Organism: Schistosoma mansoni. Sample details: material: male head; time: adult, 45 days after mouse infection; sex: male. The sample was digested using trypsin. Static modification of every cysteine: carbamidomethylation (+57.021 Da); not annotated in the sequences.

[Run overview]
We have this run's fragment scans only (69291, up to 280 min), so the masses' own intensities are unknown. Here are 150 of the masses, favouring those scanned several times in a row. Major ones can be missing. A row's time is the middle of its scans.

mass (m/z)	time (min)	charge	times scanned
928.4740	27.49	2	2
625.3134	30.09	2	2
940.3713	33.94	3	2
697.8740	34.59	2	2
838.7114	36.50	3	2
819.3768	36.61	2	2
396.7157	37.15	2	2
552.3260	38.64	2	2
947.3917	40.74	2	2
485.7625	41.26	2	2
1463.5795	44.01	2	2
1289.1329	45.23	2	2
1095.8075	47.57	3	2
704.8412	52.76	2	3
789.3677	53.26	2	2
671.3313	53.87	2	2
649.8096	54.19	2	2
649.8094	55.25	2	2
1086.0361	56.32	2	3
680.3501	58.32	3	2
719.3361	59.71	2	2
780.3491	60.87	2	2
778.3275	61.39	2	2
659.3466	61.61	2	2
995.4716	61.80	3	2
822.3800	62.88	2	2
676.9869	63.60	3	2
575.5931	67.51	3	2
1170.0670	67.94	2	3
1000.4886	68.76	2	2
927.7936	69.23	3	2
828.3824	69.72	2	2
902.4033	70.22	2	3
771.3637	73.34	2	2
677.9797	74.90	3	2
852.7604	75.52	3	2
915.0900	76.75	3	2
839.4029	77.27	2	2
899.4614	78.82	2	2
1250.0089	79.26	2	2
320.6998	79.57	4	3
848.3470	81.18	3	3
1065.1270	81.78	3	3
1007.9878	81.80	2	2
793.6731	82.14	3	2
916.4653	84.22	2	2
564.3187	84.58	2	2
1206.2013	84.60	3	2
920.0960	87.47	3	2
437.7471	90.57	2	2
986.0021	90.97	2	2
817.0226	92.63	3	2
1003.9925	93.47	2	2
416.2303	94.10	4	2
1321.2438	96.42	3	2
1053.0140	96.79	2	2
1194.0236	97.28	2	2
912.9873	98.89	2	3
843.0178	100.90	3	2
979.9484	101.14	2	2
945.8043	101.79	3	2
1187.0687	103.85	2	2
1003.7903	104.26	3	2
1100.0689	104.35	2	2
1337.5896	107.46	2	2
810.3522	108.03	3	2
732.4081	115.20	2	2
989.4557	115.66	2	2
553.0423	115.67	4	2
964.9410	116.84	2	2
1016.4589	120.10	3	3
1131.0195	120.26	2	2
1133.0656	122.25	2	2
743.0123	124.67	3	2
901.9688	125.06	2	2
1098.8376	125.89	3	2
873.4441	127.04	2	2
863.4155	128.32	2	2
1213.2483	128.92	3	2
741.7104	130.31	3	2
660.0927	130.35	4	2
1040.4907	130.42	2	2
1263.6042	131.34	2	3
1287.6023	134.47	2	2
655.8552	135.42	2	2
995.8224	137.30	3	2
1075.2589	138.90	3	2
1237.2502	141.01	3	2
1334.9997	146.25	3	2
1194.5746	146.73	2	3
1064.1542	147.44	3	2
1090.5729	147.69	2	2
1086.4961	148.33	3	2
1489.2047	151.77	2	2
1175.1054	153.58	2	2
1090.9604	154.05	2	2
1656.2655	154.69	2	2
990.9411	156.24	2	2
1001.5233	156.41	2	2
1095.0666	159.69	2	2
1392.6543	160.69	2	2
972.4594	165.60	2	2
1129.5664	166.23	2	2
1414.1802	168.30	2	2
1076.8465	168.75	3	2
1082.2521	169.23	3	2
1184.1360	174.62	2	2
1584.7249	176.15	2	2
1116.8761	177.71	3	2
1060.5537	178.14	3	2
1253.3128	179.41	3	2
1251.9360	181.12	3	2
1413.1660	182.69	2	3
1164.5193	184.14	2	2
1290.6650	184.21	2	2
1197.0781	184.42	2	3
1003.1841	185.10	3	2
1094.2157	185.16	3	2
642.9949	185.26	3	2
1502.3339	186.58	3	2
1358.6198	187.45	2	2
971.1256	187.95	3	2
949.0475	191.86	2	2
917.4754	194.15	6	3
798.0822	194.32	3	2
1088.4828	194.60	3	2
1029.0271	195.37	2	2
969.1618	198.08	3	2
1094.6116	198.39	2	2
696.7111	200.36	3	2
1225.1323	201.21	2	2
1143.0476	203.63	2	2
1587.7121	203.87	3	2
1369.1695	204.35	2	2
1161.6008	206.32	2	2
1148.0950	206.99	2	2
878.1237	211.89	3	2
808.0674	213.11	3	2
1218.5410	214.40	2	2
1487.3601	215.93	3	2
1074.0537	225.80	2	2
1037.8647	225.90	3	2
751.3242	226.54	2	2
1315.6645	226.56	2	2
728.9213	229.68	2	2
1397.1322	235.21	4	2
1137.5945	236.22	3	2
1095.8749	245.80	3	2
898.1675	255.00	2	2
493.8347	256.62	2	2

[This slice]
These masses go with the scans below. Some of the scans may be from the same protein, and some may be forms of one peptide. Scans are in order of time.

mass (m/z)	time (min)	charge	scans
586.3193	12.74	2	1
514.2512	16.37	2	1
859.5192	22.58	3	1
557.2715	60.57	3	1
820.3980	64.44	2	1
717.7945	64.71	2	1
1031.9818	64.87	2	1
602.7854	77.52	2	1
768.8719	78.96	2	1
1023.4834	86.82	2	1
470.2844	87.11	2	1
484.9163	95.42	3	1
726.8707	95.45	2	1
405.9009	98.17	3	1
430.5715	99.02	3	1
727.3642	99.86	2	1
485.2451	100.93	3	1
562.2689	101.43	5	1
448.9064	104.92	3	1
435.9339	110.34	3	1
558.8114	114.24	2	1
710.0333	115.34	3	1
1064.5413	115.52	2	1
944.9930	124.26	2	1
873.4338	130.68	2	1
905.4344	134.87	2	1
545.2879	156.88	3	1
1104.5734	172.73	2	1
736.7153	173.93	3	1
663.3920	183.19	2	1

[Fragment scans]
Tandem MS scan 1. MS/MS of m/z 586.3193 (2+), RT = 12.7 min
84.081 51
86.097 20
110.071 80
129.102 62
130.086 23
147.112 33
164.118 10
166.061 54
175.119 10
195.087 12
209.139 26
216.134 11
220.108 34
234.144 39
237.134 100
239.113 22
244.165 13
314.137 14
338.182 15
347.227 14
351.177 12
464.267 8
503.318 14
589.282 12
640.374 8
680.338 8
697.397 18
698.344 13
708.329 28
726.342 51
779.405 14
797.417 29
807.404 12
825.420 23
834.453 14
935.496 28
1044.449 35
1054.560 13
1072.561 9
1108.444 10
Top candidate: VHTHGHGVLSK
Chance of being right: 99%
Lower-ranked matches: n/a
Ion assignments: 147.112 is y1, 234.144 is y2, 347.227 is y3, 503.318 is y5, 640.374 is y6, 697.397 is y7, 834.453 is y8, 935.496 is y9, 1072.561 is y10, 237.134 is b2, 338.182 is b3, 726.342 is b7, 129.102 is y1-H2O, 130.086 is y1-NH3, 216.134 is y2-H2O, 1054.560 is y10-H2O, 708.329 is b7-H2O, 807.404 is b8-H2O, 209.139 is a2, 698.344 is a7, 195.087 is int(HG), 239.113 is int(HT), 351.177 is int(GHGV), 84.081 is imm K-NH3, 86.097 is imm L/I, 110.071 is imm H

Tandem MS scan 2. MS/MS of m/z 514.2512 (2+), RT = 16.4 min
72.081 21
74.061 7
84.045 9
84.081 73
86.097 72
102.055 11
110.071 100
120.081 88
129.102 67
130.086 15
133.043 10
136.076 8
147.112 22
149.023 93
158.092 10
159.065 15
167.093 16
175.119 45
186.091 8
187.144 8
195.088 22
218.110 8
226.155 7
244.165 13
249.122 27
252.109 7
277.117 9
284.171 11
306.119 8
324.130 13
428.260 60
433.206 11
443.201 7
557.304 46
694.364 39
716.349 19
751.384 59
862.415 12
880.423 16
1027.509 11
Top candidate: FEGHEGPVR
Chance of being right: 99%
Lower-ranked matches: n/a
Ion assignments: 175.119 is y1, 428.260 is y4, 557.304 is y5, 694.364 is y6, 751.384 is y7, 880.423 is y8, 277.117 is b2, 158.092 is y1-NH3, 862.415 is y8-H2O, 249.122 is a2, 167.093 is int(GH-CO), 195.088 is int(GH), 306.119 is int(EGH-H2O), 324.130 is int(EGH), 72.081 is imm V, 84.045 is imm E-H2O, 102.055 is imm E, 110.071 is imm H, 120.081 is imm F

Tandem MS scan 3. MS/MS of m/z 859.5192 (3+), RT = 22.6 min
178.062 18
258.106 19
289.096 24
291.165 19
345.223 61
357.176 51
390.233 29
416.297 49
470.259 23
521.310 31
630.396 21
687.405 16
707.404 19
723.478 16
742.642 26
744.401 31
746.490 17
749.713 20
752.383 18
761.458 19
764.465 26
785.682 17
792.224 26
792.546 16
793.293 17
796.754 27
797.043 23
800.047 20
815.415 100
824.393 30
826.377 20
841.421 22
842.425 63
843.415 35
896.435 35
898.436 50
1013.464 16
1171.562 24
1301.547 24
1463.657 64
Top candidate: no confident match

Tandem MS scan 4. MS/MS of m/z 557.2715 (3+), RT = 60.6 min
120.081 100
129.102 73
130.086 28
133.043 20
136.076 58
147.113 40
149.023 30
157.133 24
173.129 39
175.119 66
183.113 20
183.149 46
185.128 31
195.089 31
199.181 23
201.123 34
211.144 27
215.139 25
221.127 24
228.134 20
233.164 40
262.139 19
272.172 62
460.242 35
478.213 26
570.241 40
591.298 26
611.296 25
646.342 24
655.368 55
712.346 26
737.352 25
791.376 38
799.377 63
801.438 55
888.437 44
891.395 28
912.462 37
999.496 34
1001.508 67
Top candidate: GHFNNVSCVVFHPR
Chance of being right: 90%
Lower-ranked matches: n/a
Ion assignments: 175.119 is y1, 272.172 is y2, 655.368 is y5, 1001.508 is y8, 195.089 is b2, 570.241 is b5, 120.081 is imm F, 133.043 is imm C(cam)

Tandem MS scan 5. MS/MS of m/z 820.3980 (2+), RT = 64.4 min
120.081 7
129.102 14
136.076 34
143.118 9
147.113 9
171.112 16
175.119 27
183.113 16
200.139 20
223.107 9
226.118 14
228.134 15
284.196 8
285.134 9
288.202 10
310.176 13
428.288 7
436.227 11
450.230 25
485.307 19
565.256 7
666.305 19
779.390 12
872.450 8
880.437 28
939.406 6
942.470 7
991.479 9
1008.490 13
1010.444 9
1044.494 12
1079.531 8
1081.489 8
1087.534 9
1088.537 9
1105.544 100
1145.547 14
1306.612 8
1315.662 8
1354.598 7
Top candidate: IGYSNPQTLTDTSSR
Chance of being right: 99%
Lower-ranked matches: n/a
Ion assignments: 175.119 is y1, 450.230 is y4, 565.256 is y5, 666.305 is y6, 779.390 is y7, 880.437 is y8, 1008.490 is y9, 1105.544 is y10, 1306.612 is y12, 171.112 is b2, 1087.534 is y10-H2O, 143.118 is a2, 226.118 is int(PQ), 136.076 is imm Y, 1088.537 is y10-H2O isotope

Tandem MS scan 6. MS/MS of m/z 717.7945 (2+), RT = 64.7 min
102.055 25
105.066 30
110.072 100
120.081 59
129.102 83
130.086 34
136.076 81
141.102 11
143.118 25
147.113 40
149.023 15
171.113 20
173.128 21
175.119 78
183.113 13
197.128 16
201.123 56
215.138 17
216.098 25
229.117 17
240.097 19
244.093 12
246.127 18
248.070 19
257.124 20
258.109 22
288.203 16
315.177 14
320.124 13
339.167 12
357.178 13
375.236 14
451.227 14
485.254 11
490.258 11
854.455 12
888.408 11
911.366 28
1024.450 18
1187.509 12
Top candidate: SCYICSLCSER
Chance of being right: 90%
Lower-ranked matches: n/a
Ion assignments: 175.119 is y1, 911.366 is y7, 1024.450 is y8, 1187.509 is y9, 248.070 is b2, 102.055 is imm E, 136.076 is imm Y

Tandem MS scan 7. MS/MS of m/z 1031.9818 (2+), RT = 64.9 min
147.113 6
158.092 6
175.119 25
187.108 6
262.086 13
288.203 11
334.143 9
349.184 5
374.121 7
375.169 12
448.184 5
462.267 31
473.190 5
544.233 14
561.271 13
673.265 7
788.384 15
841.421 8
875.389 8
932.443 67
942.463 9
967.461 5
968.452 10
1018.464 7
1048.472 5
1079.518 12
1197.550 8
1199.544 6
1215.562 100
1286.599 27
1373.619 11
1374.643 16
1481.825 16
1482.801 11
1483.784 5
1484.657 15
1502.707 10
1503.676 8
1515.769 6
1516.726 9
Top candidate: SVM[+15.9949]NLQSAPAN[+0.9840]GSPNDLSSR with an M+1 precursor
Chance of being right: 90%
Lower-ranked matches: n/a
Ion assignments: 175.119 is y1, 349.184 is y3, 462.267 is y4, 788.384 is y7, 932.443 is y9, 1215.562 is y12, 1286.599 is y13, 1373.619 is y14, 187.108 is b2, 334.143 is b3, 448.184 is b4, 561.271 is b5, 158.092 is y1-NH3, 1197.550 is y12-H2O, 1484.657 is y15-NH3, 262.086 is int(M[+15.9949]N), 375.169 is int(M[+15.9949]NL)

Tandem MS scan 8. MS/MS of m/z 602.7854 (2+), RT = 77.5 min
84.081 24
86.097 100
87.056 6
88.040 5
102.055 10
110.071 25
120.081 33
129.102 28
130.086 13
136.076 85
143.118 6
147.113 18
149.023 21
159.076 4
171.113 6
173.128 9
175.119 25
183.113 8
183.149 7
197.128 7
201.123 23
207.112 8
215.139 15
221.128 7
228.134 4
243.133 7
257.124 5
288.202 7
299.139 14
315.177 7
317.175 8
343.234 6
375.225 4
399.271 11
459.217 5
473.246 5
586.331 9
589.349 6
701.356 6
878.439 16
Top candidate: YYSSDMLAVR
Chance of being right: 90%
Lower-ranked matches: n/a
Ion assignments: 175.119 is y1, 589.349 is y5, 878.439 is y8, 299.139 is a2, 143.118 is int(AV-CO), 171.113 is int(AV), 86.097 is imm L/I, 88.040 is imm D, 136.076 is imm Y

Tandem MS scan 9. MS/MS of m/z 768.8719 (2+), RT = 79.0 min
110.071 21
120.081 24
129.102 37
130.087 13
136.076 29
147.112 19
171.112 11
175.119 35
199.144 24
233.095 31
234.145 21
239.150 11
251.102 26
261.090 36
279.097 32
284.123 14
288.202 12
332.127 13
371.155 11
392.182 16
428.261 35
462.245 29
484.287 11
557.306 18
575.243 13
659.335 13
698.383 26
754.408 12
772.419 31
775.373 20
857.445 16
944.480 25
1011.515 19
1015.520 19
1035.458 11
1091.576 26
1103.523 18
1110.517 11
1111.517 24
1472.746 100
Top candidate: MEANPDAYQIAVSK
Chance of being right: 90%
Lower-ranked matches: n/a
Ion assignments: 147.112 is y1, 234.145 is y2, 1091.576 is y10, 261.090 is b2, 332.127 is b3, 129.102 is y1-H2O, 130.087 is y1-NH3, 233.095 is a2, 284.123 is int(PDA), 575.243 is int(PDAYQ), 136.076 is imm Y

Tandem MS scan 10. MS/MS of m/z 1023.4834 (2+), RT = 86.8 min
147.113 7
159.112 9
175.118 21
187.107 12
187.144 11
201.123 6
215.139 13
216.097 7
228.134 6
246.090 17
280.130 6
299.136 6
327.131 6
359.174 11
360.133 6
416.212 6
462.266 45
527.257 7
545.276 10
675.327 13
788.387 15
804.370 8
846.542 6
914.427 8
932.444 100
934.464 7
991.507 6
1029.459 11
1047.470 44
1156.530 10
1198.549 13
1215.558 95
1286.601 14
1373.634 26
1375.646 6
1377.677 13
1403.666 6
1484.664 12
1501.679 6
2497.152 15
Top candidate: SVMNLQSAPAN[+0.9840]GSPNDLSSR
Chance of being right: 99%
Lower-ranked matches: n/a
Ion assignments: 175.118 is y1, 462.266 is y4, 788.387 is y7, 932.444 is y9, 1047.470 is y10, 1215.558 is y12, 1286.601 is y13, 1373.634 is y14, 1501.679 is y15, 187.107 is b2, 545.276 is b5, 914.427 is y9-H2O, 1029.459 is y10-H2O, 1484.664 is y15-NH3, 527.257 is b5-H2O, 159.112 is a2, 201.123 is int(LS), 216.097 is int(QS), 228.134 is int(NL), 246.090 is int(MN), 299.136 is int(SPN), 327.131 is int(PND), 359.174 is int(MNL)

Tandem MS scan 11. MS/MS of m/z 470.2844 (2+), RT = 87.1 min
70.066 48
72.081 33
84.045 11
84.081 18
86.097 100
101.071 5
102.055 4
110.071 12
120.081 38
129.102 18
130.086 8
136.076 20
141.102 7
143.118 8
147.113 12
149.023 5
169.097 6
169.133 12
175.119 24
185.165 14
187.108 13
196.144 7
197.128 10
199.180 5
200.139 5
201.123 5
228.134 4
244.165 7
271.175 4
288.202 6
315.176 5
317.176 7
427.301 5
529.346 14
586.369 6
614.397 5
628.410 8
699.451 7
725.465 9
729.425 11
Top candidate: DVPVIQLR
Chance of being right: 98%
Lower-ranked matches: n/a
Ion assignments: 175.119 is y1, 288.202 is y2, 529.346 is y4, 628.410 is y5, 725.465 is y6, 271.175 is y2-NH3, 187.108 is a2, 169.133 is int(VP-CO), 197.128 is int(VP), 70.066 is imm P, 72.081 is imm V, 84.045 is imm Q-NH3, 86.097 is imm L/I, 101.071 is imm Q

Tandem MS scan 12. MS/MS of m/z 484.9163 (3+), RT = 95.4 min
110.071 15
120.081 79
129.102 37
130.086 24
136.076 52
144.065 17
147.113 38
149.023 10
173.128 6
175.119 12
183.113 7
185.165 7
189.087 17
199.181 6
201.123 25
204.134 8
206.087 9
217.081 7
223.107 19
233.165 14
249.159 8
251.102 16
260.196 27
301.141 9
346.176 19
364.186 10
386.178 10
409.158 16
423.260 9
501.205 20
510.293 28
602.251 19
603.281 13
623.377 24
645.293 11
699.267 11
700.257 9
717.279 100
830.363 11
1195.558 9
Top candidate: DTDRNDIISYLK
Chance of being right: 99%
Lower-ranked matches: n/a
Ion assignments: 147.113 is y1, 260.196 is y2, 423.260 is y3, 510.293 is y4, 623.377 is y5, 217.081 is b2, 602.251 is b5, 717.279 is b6, 830.363 is b7, 129.102 is y1-H2O, 130.086 is y1-NH3, 699.267 is b6-H2O, 700.257 is b6-NH3, 189.087 is a2, 173.128 is int(IS-CO), 183.113 is int(IS-H2O), 201.123 is int(IS), 223.107 is int(SY-CO), 251.102 is int(SY), 346.176 is int(ISY-H2O), 364.186 is int(ISY), 386.178 is int(DRN), 501.205 is int(DRND), 136.076 is imm Y

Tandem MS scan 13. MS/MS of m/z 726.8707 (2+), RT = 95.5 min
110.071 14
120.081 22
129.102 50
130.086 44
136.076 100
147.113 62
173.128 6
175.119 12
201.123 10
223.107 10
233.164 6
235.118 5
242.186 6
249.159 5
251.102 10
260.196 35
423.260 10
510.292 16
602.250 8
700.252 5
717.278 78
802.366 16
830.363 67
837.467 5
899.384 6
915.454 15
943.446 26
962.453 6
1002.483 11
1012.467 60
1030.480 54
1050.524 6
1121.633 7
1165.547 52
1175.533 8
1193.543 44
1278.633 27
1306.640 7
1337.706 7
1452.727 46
Same neutral mass as scan 12, at another charge and at about the same time. The peaks in common include scan 12's b5, b6, b7, y1, y2, y3 and y4.
Top candidate: DTDRNDIISYLK
Chance of being right: 99%
Lower-ranked matches: n/a
Ion assignments: 147.113 is y1, 260.196 is y2, 423.260 is y3, 510.292 is y4, 1121.633 is y9, 1337.706 is y11, 602.250 is b5, 717.278 is b6, 830.363 is b7, 943.446 is b8, 1030.480 is b9, 1193.543 is b10, 129.102 is y1-H2O, 130.086 is y1-NH3, 242.186 is y2-H2O, 700.252 is b6-NH3, 1012.467 is b9-H2O, 1175.533 is b10-H2O, 802.366 is a7, 915.454 is a8, 1002.483 is a9, 1165.547 is a10, 1452.727 is precursor, 173.128 is int(IS-CO), 201.123 is int(IS), 223.107 is int(SY-CO), 251.102 is int(SY), 136.076 is imm Y

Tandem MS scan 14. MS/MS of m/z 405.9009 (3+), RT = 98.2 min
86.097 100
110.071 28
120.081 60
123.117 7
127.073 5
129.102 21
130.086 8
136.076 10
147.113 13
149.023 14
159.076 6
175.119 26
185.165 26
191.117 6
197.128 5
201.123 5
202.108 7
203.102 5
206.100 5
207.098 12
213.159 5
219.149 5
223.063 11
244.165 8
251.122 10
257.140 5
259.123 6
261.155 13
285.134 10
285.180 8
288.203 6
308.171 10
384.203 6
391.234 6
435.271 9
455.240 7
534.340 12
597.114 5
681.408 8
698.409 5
Top candidate: VLSAFAVHFPK
Chance of being right: 99%
Lower-ranked matches: n/a
Ion assignments: 147.113 is y1, 244.165 is y2, 391.234 is y3, 213.159 is b2, 129.102 is y1-H2O, 130.086 is y1-NH3, 185.165 is a2, 159.076 is int(SA), 201.123 is int(LS), 257.140 is int(HF-CO), 285.134 is int(HF), 308.171 is int(AVH), 384.203 is int(VHF), 455.240 is int(FAVH), 86.097 is imm L/I, 110.071 is imm H, 120.081 is imm F

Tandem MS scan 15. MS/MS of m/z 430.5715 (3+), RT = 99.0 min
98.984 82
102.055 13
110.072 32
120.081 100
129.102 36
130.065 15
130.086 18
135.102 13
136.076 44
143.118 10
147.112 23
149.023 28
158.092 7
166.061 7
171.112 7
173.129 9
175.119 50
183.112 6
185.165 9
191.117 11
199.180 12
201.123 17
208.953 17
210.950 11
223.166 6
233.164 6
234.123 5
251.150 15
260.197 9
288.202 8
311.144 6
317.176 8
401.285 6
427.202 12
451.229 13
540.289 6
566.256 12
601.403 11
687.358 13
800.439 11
Top candidate: FATGIIFIHDR
Chance of being right: 90%
Lower-ranked matches: n/a
Ion assignments: 175.119 is y1, 427.202 is y3, 540.289 is y4, 687.358 is y5, 800.439 is y6, 158.092 is y1-NH3, 191.117 is a2, 110.072 is imm H, 120.081 is imm F

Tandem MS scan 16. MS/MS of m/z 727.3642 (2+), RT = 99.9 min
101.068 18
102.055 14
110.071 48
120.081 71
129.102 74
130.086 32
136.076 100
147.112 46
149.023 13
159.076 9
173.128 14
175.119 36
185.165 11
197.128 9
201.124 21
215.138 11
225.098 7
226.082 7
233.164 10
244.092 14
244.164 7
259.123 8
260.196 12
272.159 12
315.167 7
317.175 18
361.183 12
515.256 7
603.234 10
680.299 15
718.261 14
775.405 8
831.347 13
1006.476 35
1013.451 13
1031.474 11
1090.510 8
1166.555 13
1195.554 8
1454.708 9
Relative to scan 12, this peptide measures about 0.99 Da heavier. Shared peaks include scan 12's y1 and y2. Moved by the same mass: that scan's b5 to 603.234, b6 to 718.261, b7 to 831.347.
Top candidate: DTDRN[+0.9840]DIISYLK
Chance of being right: 95%
Lower-ranked matches: n/a
Ion assignments: 147.112 is y1, 260.196 is y2, 603.234 is b5, 718.261 is b6, 831.347 is b7, 129.102 is y1-H2O, 130.086 is y1-NH3, 1013.451 is b9-H2O, 136.076 is imm Y

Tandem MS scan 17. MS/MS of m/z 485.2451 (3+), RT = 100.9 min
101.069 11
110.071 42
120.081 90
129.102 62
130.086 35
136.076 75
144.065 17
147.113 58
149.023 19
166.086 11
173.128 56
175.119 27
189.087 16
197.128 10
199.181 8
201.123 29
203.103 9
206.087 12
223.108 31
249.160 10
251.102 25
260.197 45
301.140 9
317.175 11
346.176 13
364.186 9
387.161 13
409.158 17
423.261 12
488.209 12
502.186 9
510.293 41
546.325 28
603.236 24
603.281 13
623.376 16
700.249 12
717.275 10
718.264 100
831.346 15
The same neutral mass as scan 16, at another charge. Recurring here: that scan's b5, b6, b7, y1 and y2.
Top candidate: DTDRN[+0.9840]DIISYLK
Chance of being right: 98%
Lower-ranked matches: n/a
Ion assignments: 147.113 is y1, 260.197 is y2, 423.261 is y3, 510.293 is y4, 623.376 is y5, 488.209 is b4, 603.236 is b5, 718.264 is b6, 831.346 is b7, 129.102 is y1-H2O, 130.086 is y1-NH3, 700.249 is b6-H2O, 189.087 is a2, 173.128 is int(IS-CO), 201.123 is int(IS), 223.108 is int(SY-CO), 251.102 is int(SY), 346.176 is int(ISY-H2O), 364.186 is int(ISY), 387.161 is int(DRN[+0.9840]), 502.186 is int(DRN[+0.9840]D), 136.076 is imm Y

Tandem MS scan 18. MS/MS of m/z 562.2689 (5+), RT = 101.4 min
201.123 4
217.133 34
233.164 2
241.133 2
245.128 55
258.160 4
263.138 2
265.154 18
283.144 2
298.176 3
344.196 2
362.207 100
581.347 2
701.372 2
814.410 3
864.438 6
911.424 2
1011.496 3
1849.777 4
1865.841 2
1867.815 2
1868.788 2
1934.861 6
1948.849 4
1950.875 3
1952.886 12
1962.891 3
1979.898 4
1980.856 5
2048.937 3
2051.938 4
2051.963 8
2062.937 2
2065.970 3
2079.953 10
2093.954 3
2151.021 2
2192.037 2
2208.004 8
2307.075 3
Top candidate: not identified

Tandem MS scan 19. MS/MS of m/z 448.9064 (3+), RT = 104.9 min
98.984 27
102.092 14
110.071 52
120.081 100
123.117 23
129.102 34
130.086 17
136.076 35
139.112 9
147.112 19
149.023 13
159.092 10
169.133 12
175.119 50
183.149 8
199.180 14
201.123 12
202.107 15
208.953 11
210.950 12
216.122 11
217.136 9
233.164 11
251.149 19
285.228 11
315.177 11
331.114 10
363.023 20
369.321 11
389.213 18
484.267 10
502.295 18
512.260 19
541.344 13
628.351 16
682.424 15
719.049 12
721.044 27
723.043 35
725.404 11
Top candidate: IHGGFPSFLVDR
Chance of being right: 90%
Lower-ranked matches: n/a
Ion assignments: 175.119 is y1, 389.213 is y3, 502.295 is y4, 251.149 is b2, 512.260 is b5, 484.267 is a5, 110.071 is imm H, 120.081 is imm F

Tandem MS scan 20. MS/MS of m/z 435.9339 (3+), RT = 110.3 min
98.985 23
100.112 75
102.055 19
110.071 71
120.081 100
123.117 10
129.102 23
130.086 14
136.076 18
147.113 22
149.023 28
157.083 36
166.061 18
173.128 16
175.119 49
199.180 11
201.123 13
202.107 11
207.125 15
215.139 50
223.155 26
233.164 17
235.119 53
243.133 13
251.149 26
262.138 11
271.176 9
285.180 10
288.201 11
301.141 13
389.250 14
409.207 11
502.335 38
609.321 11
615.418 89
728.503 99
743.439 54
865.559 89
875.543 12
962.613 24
Top candidate: LETPHLILTLR
Chance of being right: 99%
Lower-ranked matches: n/a
Ion assignments: 175.119 is y1, 288.201 is y2, 389.250 is y3, 502.335 is y4, 615.418 is y5, 728.503 is y6, 865.559 is y7, 962.613 is y8, 243.133 is b2, 271.176 is y2-NH3, 215.139 is a2, 207.125 is int(PH-CO), 223.155 is int(HL-CO), 235.119 is int(PH), 251.149 is int(HL), 102.055 is imm E, 110.071 is imm H

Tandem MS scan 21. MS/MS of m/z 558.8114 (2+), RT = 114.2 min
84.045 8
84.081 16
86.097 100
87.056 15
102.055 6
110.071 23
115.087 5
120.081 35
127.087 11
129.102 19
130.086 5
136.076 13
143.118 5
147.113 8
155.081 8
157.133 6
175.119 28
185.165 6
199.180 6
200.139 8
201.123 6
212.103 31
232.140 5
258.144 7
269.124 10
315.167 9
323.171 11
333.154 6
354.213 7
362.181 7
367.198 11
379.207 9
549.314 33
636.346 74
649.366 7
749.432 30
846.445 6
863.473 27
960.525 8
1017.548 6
Top candidate: VGPNLSGLFGR
Chance of being right: 99%
Lower-ranked matches: n/a
Ion assignments: 175.119 is y1, 232.140 is y2, 379.207 is y3, 549.314 is y5, 636.346 is y6, 749.432 is y7, 863.473 is y8, 960.525 is y9, 1017.548 is y10, 362.181 is y3-NH3, 846.445 is y8-NH3, 129.102 is a2, 127.087 is int(GP-CO), 155.081 is int(GP), 201.123 is int(LS), 212.103 is int(PN), 258.144 is int(LSG), 269.124 is int(GPN), 315.167 is int(NLS), 86.097 is imm L/I, 87.056 is imm N, 120.081 is imm F

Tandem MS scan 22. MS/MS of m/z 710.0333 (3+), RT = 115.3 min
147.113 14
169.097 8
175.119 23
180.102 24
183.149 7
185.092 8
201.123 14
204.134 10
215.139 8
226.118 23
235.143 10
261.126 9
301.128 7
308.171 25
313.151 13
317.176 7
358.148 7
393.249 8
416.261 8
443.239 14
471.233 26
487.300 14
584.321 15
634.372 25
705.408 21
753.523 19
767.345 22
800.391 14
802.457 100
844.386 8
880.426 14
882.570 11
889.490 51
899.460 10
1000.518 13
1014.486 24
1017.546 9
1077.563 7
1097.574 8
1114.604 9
Top candidate: IGHYISEVDPQSPAFAAGLR
Chance of being right: 99%
Lower-ranked matches: n/a
Ion assignments: 175.119 is y1, 416.261 is y4, 487.300 is y5, 634.372 is y6, 705.408 is y7, 802.457 is y8, 889.490 is y9, 1017.546 is y10, 1114.604 is y11, 308.171 is b3, 471.233 is b4, 584.321 is b5, 800.391 is b7, 899.460 is b8, 1014.486 is b9, 1000.518 is y10-NH3, 1097.574 is y11-NH3, 443.239 is a4, 169.097 is int(PA), 185.092 is int(SP), 201.123 is int(IS), 226.118 is int(PQ), 301.128 is int(HY), 313.151 is int(PQS), 358.148 is int(GHY)

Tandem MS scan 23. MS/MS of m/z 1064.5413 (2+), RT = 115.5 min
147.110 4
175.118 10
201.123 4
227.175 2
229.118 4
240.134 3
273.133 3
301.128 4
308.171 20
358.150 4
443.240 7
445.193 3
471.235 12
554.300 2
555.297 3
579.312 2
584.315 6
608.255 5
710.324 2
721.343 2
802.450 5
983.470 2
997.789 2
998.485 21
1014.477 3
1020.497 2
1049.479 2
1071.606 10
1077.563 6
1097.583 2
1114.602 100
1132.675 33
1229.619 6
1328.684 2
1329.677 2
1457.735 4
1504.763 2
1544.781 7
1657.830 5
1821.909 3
Same neutral mass as scan 22, in a different charge state and at about the same time. Shared peaks include that scan's b3, b4, b5, b9, y1, y8 and y11.
Top candidate: IGHYISEVDPQSPAFAAGLR
Chance of being right: 90%
Lower-ranked matches: n/a
Ion assignments: 175.118 is y1, 802.450 is y8, 1114.602 is y11, 1229.619 is y12, 1328.684 is y13, 1457.735 is y14, 1544.781 is y15, 1657.830 is y16, 308.171 is b3, 471.235 is b4, 584.315 is b5, 1014.477 is b9, 1097.583 is y11-NH3, 443.240 is a4, 201.123 is int(IS), 229.118 is int(EV), 273.133 is int(HY-CO), 301.128 is int(HY), 358.150 is int(GHY), 1329.677 is y13 isotope

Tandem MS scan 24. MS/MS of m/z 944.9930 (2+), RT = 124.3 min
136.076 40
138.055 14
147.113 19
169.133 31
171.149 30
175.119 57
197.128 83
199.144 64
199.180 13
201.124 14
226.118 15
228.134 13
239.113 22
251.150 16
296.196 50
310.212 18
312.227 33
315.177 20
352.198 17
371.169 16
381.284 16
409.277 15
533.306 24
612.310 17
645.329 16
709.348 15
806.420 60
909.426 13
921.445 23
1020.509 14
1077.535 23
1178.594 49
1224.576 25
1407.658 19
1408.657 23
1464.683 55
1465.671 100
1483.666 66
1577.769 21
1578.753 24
Top candidate: VVILGGGDTGVDCIATSVR
Chance of being right: 99%
Lower-ranked matches: n/a
Ion assignments: 175.119 is y1, 533.306 is y5, 806.420 is y7, 921.445 is y8, 1020.509 is y9, 1077.535 is y10, 1178.594 is y11, 1407.658 is y14, 1464.683 is y15, 1577.769 is y16, 199.144 is b2, 312.227 is b3, 171.149 is a2, 228.134 is int(LGG), 1408.657 is y14 isotope

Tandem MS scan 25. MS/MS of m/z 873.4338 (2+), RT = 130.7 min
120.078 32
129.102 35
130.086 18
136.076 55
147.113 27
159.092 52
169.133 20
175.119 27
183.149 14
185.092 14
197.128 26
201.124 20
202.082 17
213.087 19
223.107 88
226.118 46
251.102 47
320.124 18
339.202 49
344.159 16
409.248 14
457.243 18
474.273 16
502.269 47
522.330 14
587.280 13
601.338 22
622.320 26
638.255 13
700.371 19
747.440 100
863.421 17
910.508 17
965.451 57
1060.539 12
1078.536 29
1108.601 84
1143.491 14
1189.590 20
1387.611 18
Top candidate: SYSNWPTYPQLYVK
Chance of being right: 99%
Lower-ranked matches: n/a
Ion assignments: 147.113 is y1, 409.248 is y3, 522.330 is y4, 747.440 is y6, 910.508 is y7, 1108.601 is y9, 251.102 is b2, 638.255 is b5, 129.102 is y1-H2O, 130.086 is y1-NH3, 320.124 is b3-H2O, 223.107 is a2, 202.082 is int(SN), 226.118 is int(PQ), 339.202 is int(PQL), 502.269 is int(YPQL), 587.280 is int(PTYPQ), 601.338 is int(PQLYV), 700.371 is int(PTYPQL), 136.076 is imm Y, 159.092 is imm W

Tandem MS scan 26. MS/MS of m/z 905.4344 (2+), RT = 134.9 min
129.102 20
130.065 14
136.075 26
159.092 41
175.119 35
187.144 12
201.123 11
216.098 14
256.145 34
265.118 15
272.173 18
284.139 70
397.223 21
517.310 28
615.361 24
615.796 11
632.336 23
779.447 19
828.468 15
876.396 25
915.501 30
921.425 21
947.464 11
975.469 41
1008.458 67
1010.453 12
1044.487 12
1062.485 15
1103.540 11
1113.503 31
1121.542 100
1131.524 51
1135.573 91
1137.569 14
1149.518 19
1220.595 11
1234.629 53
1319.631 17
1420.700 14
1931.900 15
Top candidate: EYPWILSSSDDQTIR
Chance of being right: 99%
Lower-ranked matches: n/a
Ion assignments: 175.119 is y1, 517.310 is y4, 632.336 is y5, 921.425 is y8, 1008.458 is y9, 1121.542 is y10, 1234.629 is y11, 1420.700 is y12, 1103.540 is y10-H2O, 265.118 is a2, 397.223 is int(PWI), 136.075 is imm Y, 159.092 is imm W

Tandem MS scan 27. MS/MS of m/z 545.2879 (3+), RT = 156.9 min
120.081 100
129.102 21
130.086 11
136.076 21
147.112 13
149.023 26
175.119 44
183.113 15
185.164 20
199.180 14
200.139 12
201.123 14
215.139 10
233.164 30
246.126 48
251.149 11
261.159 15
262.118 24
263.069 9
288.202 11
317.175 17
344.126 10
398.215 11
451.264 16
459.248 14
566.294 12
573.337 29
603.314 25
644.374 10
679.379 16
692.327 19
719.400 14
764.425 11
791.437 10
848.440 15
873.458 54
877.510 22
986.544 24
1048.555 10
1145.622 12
Top candidate: CLFNLIGHLDYIR
Chance of being right: 99%
Lower-ranked matches: n/a
Ion assignments: 175.119 is y1, 288.202 is y2, 451.264 is y3, 566.294 is y4, 679.379 is y5, 873.458 is y7, 986.544 is y8, 246.126 is a2, 233.164 is int(LF-CO), 251.149 is int(HL), 261.159 is int(LF), 262.118 is int(FN), 120.081 is imm F, 136.076 is imm Y

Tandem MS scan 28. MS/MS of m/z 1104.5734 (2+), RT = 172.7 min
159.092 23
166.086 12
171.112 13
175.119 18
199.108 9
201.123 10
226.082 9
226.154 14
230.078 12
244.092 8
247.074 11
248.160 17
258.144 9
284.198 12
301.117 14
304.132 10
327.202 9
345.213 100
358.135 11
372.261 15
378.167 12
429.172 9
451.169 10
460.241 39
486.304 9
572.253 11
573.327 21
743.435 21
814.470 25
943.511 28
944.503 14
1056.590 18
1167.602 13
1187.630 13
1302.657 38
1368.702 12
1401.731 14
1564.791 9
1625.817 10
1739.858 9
Top candidate: GIIWNEQSLFEYLENPKK
Chance of being right: 90%
Lower-ranked matches: n/a
Ion assignments: 372.261 is y3, 486.304 is y4, 1167.602 is y9, 171.112 is b2, 284.198 is b3, 159.092 is imm W

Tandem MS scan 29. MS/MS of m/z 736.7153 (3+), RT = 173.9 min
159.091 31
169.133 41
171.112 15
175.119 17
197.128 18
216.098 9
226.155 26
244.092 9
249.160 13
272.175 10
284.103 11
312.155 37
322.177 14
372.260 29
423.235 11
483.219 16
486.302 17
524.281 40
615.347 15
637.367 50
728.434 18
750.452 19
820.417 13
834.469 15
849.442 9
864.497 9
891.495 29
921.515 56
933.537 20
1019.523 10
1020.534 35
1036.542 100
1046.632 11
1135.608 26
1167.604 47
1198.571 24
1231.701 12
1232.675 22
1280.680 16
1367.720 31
Same neutral mass as scan 28, at another charge. Shared peaks include that scan's b2, y3, y4 and y9.
Top candidate: GIIWNEQSLFEYLENPKK
Chance of being right: 99%
Lower-ranked matches: n/a
Ion assignments: 372.260 is y3, 486.302 is y4, 615.347 is y5, 728.434 is y6, 891.495 is y7, 1020.534 is y8, 1167.604 is y9, 1280.680 is y10, 1367.720 is y11, 1019.523 is y16^2+, 171.112 is b2, 159.091 is imm W

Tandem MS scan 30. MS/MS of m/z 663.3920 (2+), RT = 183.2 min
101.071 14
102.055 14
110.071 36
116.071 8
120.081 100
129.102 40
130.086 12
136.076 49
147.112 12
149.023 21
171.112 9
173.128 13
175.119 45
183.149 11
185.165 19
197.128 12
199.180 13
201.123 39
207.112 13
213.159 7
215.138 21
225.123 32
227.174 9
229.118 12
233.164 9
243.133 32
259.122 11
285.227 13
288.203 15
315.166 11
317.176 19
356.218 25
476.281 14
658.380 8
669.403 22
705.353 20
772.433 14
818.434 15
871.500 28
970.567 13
Top candidate: [+42.0106]-SLLVVNAGIELR
Chance of being right: 99%
Lower-ranked matches: n/a
Ion assignments: 175.119 is y1, 288.203 is y2, 772.433 is y7, 871.500 is y8, 970.567 is y9, 243.133 is b2, 356.218 is b3, 225.123 is b2-H2O, 102.055 is a1, 215.138 is a2

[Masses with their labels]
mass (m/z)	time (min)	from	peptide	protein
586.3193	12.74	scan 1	VHTHGHGVLSK	peptidylglycine monooxygenase (Q86QQ6)
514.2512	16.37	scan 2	FEGHEGPVR	Coatomer subunit alpha (A0A5K4F234)
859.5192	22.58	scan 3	no label	-
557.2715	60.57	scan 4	GHFNNVSCVVFHPR	Coatomer subunit alpha (A0A5K4F234)
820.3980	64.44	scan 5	IGYSNPQTLTDTSSR	long-chain-fatty-acid--CoA ligase (A0A3Q0KJU6)
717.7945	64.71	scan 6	SCYICSLCSER	glutamate synthase (NADH) (A0A3Q0KL96)
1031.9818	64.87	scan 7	SVM[+15.9949]NLQSAPAN[+0.9840]GSPNDLSSR with an M+1 precursor	Putative glutaredoxin, grx (G4V9X6)
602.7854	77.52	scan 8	YYSSDMLAVR	Gh regulated tbc protein-1, putative (A0A3Q0KBH2)
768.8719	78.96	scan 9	MEANPDAYQIAVSK	Gh regulated tbc protein-1, putative (A0A3Q0KBH2)
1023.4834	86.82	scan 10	SVMNLQSAPAN[+0.9840]GSPNDLSSR	Putative glutaredoxin, grx (G4V9X6)
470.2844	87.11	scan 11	DVPVIQLR	Coatomer subunit alpha (A0A5K4F234)
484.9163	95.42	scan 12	DTDRNDIISYLK	Cytochrome c-like protein (Q15EU2)
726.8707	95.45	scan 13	DTDRNDIISYLK	Cytochrome c-like protein (Q15EU2)
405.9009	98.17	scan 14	VLSAFAVHFPK	Gh regulated tbc protein-1, putative (A0A3Q0KBH2)
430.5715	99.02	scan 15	FATGIIFIHDR	glutamate synthase (NADH) (A0A3Q0KL96)
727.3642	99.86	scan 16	DTDRN[+0.9840]DIISYLK	Cytochrome c-like protein (Q15EU2)
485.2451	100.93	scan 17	DTDRN[+0.9840]DIISYLK	Cytochrome c-like protein (Q15EU2)
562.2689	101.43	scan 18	no label	-
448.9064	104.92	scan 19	IHGGFPSFLVDR	long-chain-fatty-acid--CoA ligase (A0A3Q0KJU6)
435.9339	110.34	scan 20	LETPHLILTLR	Coatomer subunit alpha (A0A5K4F234)
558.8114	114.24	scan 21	VGPNLSGLFGR	Cytochrome c-like protein (Q15EU2)
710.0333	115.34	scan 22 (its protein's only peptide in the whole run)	IGHYISEVDPQSPAFAAGLR	Putative pdz domain containing protein (G4VC85) (rests on one peptide)
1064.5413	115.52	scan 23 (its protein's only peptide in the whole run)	IGHYISEVDPQSPAFAAGLR	Putative pdz domain containing protein (G4VC85) (rests on one peptide)
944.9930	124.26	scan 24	VVILGGGDTGVDCIATSVR	glutamate synthase (NADH) (A0A3Q0KL96)
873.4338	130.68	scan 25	SYSNWPTYPQLYVK	Putative glutaredoxin, grx (G4V9X6)
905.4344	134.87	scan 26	EYPWILSSSDDQTIR	Coatomer subunit alpha (A0A5K4F234)
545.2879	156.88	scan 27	CLFNLIGHLDYIR	Coatomer subunit alpha (A0A5K4F234)
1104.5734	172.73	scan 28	GIIWNEQSLFEYLENPKK	Cytochrome c-like protein (Q15EU2)
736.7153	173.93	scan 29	GIIWNEQSLFEYLENPKK	Cytochrome c-like protein (Q15EU2)
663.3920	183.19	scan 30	[+42.0106]-SLLVVNAGIELR	Putative glutaredoxin, grx (G4V9X6)

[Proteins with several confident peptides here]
- Scans 2, 4, 11, 20, 26 and 27: 6 peptides of Coatomer subunit alpha (A0A5K4F234). These scans cover residues 49-57, 87-99, 106-120, 268-281, 372-379 and 1177-1187 of its 1306 residues.
- Scans 5 and 19: 2 peptides of long-chain-fatty-acid--CoA ligase (A0A3Q0KJU6). These scans cover residues 371-385 and 443-454 of its 768 residues.
- Scans 6, 15 and 24: 3 peptides of glutamate synthase (NADH) (A0A3Q0KL96). These scans cover residues 95-105, 189-199 and 1946-1964 of its 2159 residues.
- Scans 7, 10, 25 and 30: 3 peptides of Putative glutaredoxin, grx (G4V9X6). These scans cover residues 2-13, 101-120 and 177-190 of its 216 residues.
- Scans 8, 9 and 14: 3 peptides of Gh regulated tbc protein-1, putative (A0A3Q0KBH2). These scans cover residues 85-98, 138-148 and 192-201 of its 342 residues.
- Scans 12, 13, 16, 17, 21, 28 and 29: 3 peptides of Cytochrome c-like protein (Q15EU2). These scans cover residues 33-43, 61-78 and 93-104 of its 108 residues.